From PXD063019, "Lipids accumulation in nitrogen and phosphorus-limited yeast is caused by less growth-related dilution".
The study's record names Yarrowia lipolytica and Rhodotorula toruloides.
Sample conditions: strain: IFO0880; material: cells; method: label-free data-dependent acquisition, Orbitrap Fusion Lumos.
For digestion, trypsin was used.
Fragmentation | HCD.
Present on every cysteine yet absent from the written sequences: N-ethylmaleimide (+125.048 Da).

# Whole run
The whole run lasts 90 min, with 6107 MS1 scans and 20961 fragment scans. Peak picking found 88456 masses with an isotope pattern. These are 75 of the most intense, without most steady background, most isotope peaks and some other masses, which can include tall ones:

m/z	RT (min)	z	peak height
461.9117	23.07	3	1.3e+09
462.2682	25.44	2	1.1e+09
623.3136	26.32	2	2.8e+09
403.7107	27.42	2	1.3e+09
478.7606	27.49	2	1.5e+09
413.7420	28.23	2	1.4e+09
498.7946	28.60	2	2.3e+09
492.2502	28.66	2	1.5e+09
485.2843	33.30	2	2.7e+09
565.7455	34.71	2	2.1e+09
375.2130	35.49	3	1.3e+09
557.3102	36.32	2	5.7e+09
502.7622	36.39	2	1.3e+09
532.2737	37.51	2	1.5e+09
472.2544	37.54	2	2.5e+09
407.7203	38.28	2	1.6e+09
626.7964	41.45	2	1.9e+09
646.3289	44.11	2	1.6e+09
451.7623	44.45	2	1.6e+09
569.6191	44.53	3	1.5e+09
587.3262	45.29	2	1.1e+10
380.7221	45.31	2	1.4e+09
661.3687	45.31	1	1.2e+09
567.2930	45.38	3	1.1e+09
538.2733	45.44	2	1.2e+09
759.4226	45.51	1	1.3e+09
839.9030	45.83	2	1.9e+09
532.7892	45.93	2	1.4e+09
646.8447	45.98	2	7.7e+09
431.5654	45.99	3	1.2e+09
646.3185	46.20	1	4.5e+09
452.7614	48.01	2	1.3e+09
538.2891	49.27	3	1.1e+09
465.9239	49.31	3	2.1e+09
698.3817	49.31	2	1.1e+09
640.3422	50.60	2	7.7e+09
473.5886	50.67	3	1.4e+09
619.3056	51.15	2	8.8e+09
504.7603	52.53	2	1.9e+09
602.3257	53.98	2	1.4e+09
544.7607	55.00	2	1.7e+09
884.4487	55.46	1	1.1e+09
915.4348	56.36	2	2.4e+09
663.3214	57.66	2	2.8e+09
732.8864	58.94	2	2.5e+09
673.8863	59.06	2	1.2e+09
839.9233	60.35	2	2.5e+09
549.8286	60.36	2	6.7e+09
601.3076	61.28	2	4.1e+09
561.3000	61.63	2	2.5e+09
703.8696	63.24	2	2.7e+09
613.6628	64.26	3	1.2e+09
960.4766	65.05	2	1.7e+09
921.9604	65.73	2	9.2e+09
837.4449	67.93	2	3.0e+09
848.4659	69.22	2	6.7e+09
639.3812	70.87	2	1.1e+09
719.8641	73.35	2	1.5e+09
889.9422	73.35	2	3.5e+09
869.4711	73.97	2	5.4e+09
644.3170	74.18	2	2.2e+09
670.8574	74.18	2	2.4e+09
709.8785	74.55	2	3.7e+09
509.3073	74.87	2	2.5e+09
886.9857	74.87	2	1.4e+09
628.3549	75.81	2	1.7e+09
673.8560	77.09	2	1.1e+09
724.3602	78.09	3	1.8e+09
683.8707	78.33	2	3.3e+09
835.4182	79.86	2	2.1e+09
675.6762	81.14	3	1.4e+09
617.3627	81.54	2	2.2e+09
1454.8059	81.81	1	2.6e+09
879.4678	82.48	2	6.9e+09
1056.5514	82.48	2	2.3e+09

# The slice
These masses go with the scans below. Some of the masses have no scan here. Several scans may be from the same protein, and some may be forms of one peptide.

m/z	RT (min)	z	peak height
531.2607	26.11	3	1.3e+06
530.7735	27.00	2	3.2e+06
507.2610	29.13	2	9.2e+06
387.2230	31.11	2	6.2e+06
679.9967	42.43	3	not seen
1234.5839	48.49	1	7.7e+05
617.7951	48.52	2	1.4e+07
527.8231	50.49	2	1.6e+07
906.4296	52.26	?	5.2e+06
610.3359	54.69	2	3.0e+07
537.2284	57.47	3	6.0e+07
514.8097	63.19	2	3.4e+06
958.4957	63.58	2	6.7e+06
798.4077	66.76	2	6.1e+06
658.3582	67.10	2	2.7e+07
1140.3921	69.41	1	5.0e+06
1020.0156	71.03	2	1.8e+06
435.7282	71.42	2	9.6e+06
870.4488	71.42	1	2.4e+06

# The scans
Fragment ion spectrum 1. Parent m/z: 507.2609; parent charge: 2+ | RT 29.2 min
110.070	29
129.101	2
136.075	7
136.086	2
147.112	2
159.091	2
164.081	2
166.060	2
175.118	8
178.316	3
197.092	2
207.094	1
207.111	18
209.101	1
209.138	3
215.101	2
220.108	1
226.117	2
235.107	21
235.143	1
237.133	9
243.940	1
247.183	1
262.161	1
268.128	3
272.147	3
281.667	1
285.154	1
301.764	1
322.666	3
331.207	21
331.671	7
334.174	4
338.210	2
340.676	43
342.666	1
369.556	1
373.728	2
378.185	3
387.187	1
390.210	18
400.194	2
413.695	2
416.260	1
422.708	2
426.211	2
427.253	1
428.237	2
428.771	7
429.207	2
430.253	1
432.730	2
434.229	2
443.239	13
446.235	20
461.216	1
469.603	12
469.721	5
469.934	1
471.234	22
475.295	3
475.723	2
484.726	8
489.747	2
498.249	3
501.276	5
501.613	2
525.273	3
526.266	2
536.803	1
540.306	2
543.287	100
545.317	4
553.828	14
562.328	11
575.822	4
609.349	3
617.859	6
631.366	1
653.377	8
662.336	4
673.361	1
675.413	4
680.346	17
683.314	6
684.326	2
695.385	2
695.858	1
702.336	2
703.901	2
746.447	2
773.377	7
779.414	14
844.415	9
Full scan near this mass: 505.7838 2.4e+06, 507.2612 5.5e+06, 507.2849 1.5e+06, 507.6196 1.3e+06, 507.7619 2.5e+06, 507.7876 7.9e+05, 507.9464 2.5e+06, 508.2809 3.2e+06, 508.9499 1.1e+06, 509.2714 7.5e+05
Assigned peaks: nothing assigned
Proposed sequence: unassigned

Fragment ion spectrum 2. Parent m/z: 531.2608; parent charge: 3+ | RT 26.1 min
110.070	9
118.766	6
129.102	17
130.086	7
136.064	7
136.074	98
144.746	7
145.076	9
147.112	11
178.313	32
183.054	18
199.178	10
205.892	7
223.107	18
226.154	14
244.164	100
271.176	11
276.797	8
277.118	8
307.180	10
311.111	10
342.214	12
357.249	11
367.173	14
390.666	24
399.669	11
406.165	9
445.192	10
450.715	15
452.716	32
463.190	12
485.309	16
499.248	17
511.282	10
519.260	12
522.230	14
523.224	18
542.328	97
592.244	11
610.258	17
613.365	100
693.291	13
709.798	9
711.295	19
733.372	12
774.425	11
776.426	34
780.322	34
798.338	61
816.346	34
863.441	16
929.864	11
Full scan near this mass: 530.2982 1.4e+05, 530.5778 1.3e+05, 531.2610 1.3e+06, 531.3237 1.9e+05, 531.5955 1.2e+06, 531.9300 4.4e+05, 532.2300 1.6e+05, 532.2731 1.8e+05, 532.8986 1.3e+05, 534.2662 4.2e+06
Assigned peaks: 147.112 is y1, 244.164 is y2, 357.249 is y3, 485.309 is y5, 542.328 is y6, 613.365 is y7, 776.426 is y8, 367.173 is b4, 816.346 is b9, 129.102 is y1-H2O, 130.086 is y1-NH3, 226.154 is y2-H2O, 523.224 is b6-H2O, 610.258 is b7-H2O, 798.338 is b9-H2O, 399.669 is b9-H2O^2, 110.070 is immonium H, 136.074 is immonium Y
Proposed sequence: ASHASSSTSYAGGAIPK (prob. 99%)

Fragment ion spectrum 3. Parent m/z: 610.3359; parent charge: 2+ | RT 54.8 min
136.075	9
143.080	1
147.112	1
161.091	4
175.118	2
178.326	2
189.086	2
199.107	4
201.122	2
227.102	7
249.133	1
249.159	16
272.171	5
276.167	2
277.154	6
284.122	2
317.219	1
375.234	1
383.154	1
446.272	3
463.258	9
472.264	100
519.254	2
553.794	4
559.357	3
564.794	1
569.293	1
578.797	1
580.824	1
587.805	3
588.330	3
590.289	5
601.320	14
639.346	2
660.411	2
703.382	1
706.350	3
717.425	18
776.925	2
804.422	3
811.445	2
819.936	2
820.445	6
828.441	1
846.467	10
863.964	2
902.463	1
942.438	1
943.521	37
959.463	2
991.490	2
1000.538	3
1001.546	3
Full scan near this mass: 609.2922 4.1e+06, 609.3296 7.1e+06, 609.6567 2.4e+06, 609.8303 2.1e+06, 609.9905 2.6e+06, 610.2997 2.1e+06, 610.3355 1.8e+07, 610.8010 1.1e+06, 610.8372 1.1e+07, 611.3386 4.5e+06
Assigned peaks: 175.118 is y1, 375.234 is y3, 446.272 is y4, 559.357 is y5, 717.425 is y7, 846.467 is y8, 943.521 is y9, 472.264 is y9^2, 553.794 is y10^2, 277.154 is b2, 463.258 is y9-H2O^2, 249.159 is a2, 199.107 is PE-CO internal, 201.122 is LS internal, 227.102 is PE internal, 284.122 is PEG internal, 569.293 is PEGTLA internal, 136.075 is immonium Y
Proposed sequence: LYPEGTLALSR (prob. 99%)

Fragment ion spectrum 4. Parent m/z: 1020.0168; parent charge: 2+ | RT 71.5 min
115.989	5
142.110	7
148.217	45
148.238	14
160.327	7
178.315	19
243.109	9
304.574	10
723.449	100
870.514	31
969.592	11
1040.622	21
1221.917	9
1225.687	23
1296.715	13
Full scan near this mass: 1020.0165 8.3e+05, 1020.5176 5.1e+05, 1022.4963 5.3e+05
Assigned peaks: 723.449 is y6, 870.514 is y7, 969.592 is y8, 1040.622 is y9, 1225.687 is y11, 243.109 is b2
Proposed sequence: NQQNEEAGQAVFPPQLLR (prob. 90%)

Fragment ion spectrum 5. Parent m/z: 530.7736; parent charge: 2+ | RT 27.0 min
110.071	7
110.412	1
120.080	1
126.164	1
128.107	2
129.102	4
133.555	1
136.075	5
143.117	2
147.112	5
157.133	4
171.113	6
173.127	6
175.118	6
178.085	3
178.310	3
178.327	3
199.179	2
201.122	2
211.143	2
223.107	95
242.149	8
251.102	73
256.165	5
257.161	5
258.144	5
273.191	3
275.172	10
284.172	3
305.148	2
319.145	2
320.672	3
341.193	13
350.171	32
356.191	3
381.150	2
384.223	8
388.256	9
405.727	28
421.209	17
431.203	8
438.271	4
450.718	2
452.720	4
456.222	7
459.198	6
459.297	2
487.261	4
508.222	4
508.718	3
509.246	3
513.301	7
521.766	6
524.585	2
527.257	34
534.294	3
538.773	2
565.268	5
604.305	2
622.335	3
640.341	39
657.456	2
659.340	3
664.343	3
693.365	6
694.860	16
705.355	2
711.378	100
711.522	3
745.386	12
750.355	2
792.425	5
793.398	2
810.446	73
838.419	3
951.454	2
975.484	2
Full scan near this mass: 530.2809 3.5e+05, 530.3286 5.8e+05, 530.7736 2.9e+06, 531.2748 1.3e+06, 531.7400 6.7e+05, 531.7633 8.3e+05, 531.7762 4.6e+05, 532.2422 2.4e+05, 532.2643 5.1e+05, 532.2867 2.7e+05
Assigned peaks: 147.112 is y1, 284.172 is y2, 341.193 is y3, 456.222 is y4, 527.257 is y5, 640.341 is y6, 320.672 is y6^2, 711.378 is y7, 356.191 is y7^2, 810.446 is y8, 405.727 is y8^2, 487.261 is y9^2, 251.102 is b2, 350.171 is b3, 421.209 is b4, 534.294 is b5, 129.102 is y1-H2O, 509.246 is y5-H2O, 622.335 is y6-H2O, 693.365 is y7-H2O, 223.107 is a2, 521.766 is parent-H2O^2, 143.117 is VA-CO internal, 171.113 is VA internal, 256.165 is AIA internal, 381.150 is ADGH internal, 110.071 is immonium H, 136.075 is immonium Y
Proposed sequence: SYVAIADGHK (prob. 99%)

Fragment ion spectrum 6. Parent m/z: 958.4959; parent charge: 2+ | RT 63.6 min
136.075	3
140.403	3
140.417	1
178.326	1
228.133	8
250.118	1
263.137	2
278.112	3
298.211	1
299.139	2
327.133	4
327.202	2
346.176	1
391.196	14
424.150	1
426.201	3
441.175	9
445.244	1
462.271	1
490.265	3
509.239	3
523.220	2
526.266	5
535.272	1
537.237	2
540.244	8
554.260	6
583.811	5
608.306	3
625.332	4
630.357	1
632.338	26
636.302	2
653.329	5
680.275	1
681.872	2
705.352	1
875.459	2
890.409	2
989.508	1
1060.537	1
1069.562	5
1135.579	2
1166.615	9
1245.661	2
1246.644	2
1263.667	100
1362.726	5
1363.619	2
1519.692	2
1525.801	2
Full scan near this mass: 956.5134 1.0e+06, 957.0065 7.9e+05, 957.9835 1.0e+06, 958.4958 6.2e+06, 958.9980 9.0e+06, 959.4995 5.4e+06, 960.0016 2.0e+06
Assigned peaks: 630.357 is y7, 1069.562 is y11, 1166.615 is y12, 583.811 is y12^2, 1263.667 is y13, 632.338 is y13^2, 1362.726 is y14, 681.872 is y14^2, 1525.801 is y15, 228.133 is b2, 391.196 is b3, 554.260 is b4, 653.329 is b5, 1245.661 is y13-H2O, 1246.644 is y13-NH3, 537.237 is b4-NH3, 636.302 is b5-NH3, 526.266 is a4, 625.332 is a5, 250.118 is NY-CO internal, 263.137 is YV internal, 278.112 is NY internal, 299.139 is YY-CO internal, 327.133 is YY internal, 426.201 is YYV internal, 441.175 is NYY internal, 540.244 is NYYV internal, 608.306 is PPNEVA internal, 136.075 is immonium Y
Proposed sequence: INYYVPPPNEVAGLNAGK (prob. 90%)

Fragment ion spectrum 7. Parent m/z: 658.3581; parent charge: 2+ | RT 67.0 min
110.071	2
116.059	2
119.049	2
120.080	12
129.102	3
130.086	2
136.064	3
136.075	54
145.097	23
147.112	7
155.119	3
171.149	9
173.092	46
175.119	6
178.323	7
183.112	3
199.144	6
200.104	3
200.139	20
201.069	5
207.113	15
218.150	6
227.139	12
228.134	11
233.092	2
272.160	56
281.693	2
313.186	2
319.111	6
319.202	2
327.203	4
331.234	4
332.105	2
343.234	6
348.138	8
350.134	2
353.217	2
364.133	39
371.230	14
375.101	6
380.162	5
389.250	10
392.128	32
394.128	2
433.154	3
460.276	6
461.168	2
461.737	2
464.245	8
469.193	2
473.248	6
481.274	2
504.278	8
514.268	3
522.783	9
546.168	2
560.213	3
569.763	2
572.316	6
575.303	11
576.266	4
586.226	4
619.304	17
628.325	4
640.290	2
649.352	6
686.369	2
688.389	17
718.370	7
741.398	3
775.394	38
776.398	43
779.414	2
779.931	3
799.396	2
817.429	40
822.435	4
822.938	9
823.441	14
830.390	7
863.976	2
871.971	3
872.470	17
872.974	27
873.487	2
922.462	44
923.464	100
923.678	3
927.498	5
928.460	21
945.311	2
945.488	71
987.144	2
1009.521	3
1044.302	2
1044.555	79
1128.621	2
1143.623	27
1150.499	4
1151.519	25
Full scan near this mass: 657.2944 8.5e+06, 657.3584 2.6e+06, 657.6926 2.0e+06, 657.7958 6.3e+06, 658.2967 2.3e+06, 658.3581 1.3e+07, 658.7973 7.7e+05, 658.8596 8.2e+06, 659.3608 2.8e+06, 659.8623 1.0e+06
Assigned peaks: 147.112 is y1, 218.150 is y2, 331.234 is y3, 460.276 is y4, 575.303 is y5, 688.389 is y6, 817.429 is y7, 945.488 is y8, 473.248 is y8^2, 1044.555 is y9, 522.783 is y9^2, 1143.623 is y10, 572.316 is y10^2, 173.092 is b2, 272.160 is b3, 371.230 is b4, 628.325 is b6, 129.102 is y1-H2O, 130.086 is y1-NH3, 200.139 is y2-H2O, 928.460 is y8-NH3, 464.245 is y8-H2O^2, 514.268 is y9-NH3^2, 353.217 is b4-H2O, 481.274 is b5-H2O, 145.097 is a2, 343.234 is a4, 649.352 is parent-H2O^2, 327.203 is VVQ internal
Proposed sequence: TAVVQELDELAK (prob. 99%)

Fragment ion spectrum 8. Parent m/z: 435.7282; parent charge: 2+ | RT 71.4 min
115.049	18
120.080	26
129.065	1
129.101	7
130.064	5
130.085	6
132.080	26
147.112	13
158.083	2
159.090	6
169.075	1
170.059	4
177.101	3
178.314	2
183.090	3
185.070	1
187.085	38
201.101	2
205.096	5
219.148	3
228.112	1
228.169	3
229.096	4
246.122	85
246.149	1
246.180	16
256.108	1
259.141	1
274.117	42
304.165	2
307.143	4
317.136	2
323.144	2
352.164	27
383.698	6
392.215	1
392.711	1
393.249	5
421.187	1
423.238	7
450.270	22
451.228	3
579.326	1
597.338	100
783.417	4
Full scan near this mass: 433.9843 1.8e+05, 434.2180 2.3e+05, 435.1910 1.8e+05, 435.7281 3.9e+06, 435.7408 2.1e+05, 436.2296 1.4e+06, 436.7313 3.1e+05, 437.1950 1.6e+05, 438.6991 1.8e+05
Assigned peaks: 147.112 is y1, 246.180 is y2, 393.249 is y3, 450.270 is y4, 597.338 is y5, 783.417 is y6, 392.215 is y6^2, 274.117 is b2, 421.187 is b3, 129.101 is y1-H2O, 130.085 is y1-NH3, 228.169 is y2-H2O, 383.698 is y6-NH3^2, 256.108 is b2-H2O, 246.122 is a2, 177.101 is FG-CO internal, 205.096 is FG internal, 304.165 is GFV internal, 352.164 is FGF internal, 120.080 is immonium F, 159.090 is immonium W
Proposed sequence: SWFGFVK (prob. 99%)

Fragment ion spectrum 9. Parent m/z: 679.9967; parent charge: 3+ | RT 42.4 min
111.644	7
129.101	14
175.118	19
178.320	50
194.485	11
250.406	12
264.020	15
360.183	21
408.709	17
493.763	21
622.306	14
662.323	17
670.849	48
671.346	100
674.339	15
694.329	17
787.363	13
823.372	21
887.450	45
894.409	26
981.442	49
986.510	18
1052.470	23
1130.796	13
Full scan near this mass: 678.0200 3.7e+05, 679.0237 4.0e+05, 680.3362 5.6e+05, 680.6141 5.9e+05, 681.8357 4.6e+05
Assigned peaks: 694.329 is y6, 823.372 is y7, 894.409 is y8, 981.442 is y9, 1052.470 is y10, 622.306 is b5, 360.183 is b6^2, 408.709 is b7^2, 887.450 is b8, 986.510 is b9, 493.763 is b9^2, 129.101 is y1-H2O
Proposed sequence: KPCPAPPAVASAEETSTEK (prob. 99%)

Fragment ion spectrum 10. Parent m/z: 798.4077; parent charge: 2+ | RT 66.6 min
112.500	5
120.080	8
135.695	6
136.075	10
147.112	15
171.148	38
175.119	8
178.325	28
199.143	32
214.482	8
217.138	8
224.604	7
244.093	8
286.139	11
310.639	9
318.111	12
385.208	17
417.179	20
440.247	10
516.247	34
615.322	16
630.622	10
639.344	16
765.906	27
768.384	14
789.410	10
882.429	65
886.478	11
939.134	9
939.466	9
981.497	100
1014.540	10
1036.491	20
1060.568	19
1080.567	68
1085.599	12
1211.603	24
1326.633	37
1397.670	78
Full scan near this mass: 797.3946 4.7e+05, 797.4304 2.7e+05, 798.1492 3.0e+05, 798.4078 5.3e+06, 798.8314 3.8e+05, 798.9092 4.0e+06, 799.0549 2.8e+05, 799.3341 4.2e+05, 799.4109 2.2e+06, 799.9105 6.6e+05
Assigned peaks: 175.119 is y1, 639.344 is y5, 768.384 is y6, 882.429 is y7, 981.497 is y8, 1080.567 is y9, 1211.603 is y10, 1326.633 is y11, 1397.670 is y12, 199.143 is b2, 385.208 is b4, 516.247 is b5, 615.322 is b6, 939.466 is b9-H2O, 171.148 is a2, 244.093 is NE internal, 286.139 is VAD internal, 318.111 is ADM internal, 417.179 is VADM internal, 136.075 is immonium Y
Proposed sequence: VVADMVVNEYTSLR (prob. 99%)

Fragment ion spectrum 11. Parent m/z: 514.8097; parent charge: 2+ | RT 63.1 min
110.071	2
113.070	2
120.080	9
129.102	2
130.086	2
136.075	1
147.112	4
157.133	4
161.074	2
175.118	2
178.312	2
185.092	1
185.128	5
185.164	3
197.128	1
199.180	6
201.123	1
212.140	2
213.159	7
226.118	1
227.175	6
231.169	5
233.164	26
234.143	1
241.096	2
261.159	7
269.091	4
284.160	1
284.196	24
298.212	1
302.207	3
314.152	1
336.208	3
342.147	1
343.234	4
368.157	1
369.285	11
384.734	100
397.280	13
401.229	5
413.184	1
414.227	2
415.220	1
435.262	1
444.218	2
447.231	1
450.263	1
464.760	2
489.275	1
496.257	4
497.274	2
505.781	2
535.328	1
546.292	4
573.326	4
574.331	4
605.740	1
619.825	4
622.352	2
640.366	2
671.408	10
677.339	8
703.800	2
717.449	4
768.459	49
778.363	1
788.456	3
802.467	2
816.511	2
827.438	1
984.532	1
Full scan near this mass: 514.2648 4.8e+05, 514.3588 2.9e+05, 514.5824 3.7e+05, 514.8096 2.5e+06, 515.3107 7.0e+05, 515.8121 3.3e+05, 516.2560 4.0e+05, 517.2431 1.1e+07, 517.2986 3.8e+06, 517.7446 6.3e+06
Assigned peaks: nothing assigned
Proposed sequence: unknown

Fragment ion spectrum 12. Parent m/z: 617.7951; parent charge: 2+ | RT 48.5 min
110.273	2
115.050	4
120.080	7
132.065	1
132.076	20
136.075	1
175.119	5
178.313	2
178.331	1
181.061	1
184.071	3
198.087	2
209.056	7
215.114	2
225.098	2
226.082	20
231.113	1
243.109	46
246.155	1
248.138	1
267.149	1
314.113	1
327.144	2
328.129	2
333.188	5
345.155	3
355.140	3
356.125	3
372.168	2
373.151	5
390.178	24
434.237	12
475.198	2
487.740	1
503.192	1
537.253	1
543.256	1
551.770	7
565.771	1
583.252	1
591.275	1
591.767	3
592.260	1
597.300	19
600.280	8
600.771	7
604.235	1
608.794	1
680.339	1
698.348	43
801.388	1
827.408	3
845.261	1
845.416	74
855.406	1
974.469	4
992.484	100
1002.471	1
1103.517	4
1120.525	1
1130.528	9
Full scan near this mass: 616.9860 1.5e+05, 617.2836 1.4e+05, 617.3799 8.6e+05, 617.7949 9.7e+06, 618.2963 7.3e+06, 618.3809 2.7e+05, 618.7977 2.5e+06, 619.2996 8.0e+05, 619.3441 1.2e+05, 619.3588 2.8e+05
Assigned peaks: 175.119 is y1, 246.155 is y2, 333.188 is y3, 434.237 is y4, 597.300 is y5, 698.348 is y6, 845.416 is y7, 992.484 is y8, 243.109 is b2, 390.178 is b3, 680.339 is y6-H2O, 827.408 is y7-H2O, 974.469 is y8-H2O, 487.740 is y8-H2O^2, 1103.517 is y9-NH3, 551.770 is y9-H2O^2, 225.098 is b2-H2O, 226.082 is b2-NH3, 372.168 is b3-H2O, 373.151 is b3-NH3, 215.114 is a2, 608.794 is parent-H2O^2, 120.080 is immonium F, 136.075 is immonium Y
Proposed sequence: NQFFTYTSAR (prob. 99%)

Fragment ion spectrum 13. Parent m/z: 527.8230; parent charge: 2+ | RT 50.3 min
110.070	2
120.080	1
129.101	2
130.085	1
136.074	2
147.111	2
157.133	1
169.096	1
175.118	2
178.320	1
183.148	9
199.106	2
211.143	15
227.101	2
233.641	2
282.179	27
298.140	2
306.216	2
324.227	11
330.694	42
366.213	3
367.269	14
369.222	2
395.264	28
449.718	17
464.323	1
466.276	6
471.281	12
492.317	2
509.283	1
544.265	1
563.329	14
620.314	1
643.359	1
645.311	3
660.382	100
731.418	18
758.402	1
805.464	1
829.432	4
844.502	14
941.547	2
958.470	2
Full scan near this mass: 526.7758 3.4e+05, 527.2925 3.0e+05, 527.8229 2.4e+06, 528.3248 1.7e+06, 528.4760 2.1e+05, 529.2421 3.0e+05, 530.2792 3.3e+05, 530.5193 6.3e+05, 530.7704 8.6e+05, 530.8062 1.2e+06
Assigned peaks: 175.118 is y1, 369.222 is y3, 466.276 is y4, 563.329 is y5, 660.382 is y6, 330.694 is y6^2, 731.418 is y7, 366.213 is y7^2, 844.502 is y8, 941.547 is y9, 471.281 is y9^2, 211.143 is b2, 324.227 is b3, 395.264 is b4, 492.317 is b5, 643.359 is y6-NH3, 306.216 is b3-H2O, 183.148 is a2, 367.269 is a4, 464.323 is a5, 169.096 is AP internal, 282.179 is PLA internal
Proposed sequence: LPLAPPPPPR (prob. 99%)

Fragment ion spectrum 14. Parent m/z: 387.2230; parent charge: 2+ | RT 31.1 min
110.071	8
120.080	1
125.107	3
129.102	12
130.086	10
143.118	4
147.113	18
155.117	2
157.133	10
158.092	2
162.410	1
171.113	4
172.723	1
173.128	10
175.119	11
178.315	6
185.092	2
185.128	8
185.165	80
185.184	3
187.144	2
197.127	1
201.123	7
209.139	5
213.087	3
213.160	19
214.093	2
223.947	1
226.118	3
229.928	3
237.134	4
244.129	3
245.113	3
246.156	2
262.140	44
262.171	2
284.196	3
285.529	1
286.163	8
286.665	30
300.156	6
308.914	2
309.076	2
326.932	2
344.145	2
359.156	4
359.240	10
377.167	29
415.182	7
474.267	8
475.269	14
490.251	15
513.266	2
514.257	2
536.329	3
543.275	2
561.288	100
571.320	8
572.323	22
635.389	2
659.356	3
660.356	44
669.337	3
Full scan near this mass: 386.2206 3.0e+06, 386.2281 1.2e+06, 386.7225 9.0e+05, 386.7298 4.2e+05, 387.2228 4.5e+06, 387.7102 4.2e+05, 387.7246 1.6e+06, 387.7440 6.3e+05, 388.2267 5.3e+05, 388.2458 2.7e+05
Assigned peaks: 147.113 is y1, 262.140 is y2, 377.167 is y3, 490.251 is y4, 561.288 is y5, 660.356 is y6, 213.160 is b2, 284.196 is b3, 129.102 is y1-H2O, 130.086 is y1-NH3, 244.129 is y2-H2O, 245.113 is y2-NH3, 359.156 is y3-H2O, 543.275 is y5-H2O, 185.165 is a2, 143.118 is VA-CO internal, 157.133 is AL-CO internal, 171.113 is VA internal, 185.128 is AL internal, 300.156 is ALD internal, 344.145 is LDD internal, 415.182 is ALDD internal
Proposed sequence: IVALDDK (prob. 65%); else LVALDDK (prob. 35%)
I/L variants: identical fragment masses.

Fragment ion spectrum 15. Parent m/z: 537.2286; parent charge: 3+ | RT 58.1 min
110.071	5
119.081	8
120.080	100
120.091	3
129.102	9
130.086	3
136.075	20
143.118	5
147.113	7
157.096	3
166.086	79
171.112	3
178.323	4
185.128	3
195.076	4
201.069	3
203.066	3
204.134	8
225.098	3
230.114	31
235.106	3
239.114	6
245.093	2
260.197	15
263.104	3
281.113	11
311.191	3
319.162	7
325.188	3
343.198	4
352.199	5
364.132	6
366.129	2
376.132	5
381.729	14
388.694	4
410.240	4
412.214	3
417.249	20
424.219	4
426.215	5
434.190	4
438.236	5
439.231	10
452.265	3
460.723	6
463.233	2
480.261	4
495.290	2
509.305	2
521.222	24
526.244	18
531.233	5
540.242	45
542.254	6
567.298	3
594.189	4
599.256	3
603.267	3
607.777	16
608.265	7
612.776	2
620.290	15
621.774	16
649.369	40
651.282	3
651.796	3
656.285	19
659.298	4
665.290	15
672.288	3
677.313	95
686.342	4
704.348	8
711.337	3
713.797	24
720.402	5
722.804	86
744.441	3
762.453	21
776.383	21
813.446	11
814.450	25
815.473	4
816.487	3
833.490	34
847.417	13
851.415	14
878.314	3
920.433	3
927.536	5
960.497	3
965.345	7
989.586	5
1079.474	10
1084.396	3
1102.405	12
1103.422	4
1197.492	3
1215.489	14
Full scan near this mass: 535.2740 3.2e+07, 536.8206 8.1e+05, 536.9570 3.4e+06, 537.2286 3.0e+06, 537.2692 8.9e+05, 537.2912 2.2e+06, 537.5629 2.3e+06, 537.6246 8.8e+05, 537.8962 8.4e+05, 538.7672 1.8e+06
Assigned peaks: nothing assigned
Proposed sequence: unknown
Several fragments fit a peptide of similar m/z: THLSPILAVGVSDDGK (3+, m/z 536.96): 147.113 is y1, 204.134 is y2, 239.114 is b2, 319.162 is y3, 352.199 is b3, 434.190 is y4, 439.231 is b4, 521.222 is y5, 620.290 is y6, 649.369 is b6, 677.313 is y7, 762.453 is b7, 776.383 is y8, 833.490 is b8, 847.417 is y9, 960.497 is y10

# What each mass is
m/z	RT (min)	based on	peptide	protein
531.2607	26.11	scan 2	ASHASSSTSYAGGAIPK	chitin synthase (A0A2T0A4Z1)
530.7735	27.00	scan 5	SYVAIADGHK	chitin synthase (A0A2T0A4Z1)
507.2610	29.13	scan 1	unassigned	-
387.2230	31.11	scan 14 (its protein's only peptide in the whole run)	IVALDDK (I or L uncertain)	BY PROTMAP: gi|342320638|gb|EGU12577.1| Proteophosphoglycan ppg4 [Rhodotorula glutinis ATCC 204091] (A0A0K3C5Z4) (rests on one peptide)
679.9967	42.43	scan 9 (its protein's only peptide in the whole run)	KPCPAPPAVASAEETSTEK	SacI homology domain-domain containing protein (A0A0K3CHX6) (rests on one peptide)
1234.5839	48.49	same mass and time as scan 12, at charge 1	NQFFTYTSAR	DNA replication licensing factor MCM7 (A0A0K3CGA6)
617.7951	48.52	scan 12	NQFFTYTSAR	DNA replication licensing factor MCM7 (A0A0K3CGA6)
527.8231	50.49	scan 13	LPLAPPPPPR	ATPase (A0A2T0A3B3)
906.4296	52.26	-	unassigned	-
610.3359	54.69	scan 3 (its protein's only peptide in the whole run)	LYPEGTLALSR	V-type proton ATPase subunit (A0A511KLU2) (rests on one peptide)
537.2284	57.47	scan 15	unassigned	-
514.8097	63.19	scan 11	unassigned	-
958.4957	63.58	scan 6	INYYVPPPNEVAGLNAGK	ATPase (A0A2T0A3B3)
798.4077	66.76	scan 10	VVADMVVNEYTSLR	DNA replication licensing factor MCM7 (A0A0K3CGA6)
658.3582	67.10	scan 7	TAVVQELDELAK	ATPase (A0A2T0A3B3)
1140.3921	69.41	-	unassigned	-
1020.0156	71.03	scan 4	NQQNEEAGQAVFPPQLLR	DNA replication licensing factor MCM7 (A0A0K3CGA6)
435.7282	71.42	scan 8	SWFGFVK	ATPase (A0A2T0A3B3)
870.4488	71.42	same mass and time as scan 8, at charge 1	SWFGFVK	ATPase (A0A2T0A3B3)

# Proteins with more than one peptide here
- Scans 2 and 5: 2 peptides of chitin synthase (AAT19DRAFT_15828, A0A2T0A4Z1). These scans cover residues 84-100 and 839-848 of its 1536 residues.
- Scans 4, 10 and 12: 3 peptides of DNA replication licensing factor MCM7 (FGENESH: predicted gene_7.214, A0A0K3CGA6). These scans cover residues 145-162, 607-620 and 630-639 of its 773 residues.
- Scans 6, 7, 8 and 13: 4 peptides of ATPase (AAT19DRAFT_16433, A0A2T0A3B3). These scans cover residues 394-411, 974-980, 1026-1035 and 1543-1554 of its 1565 residues.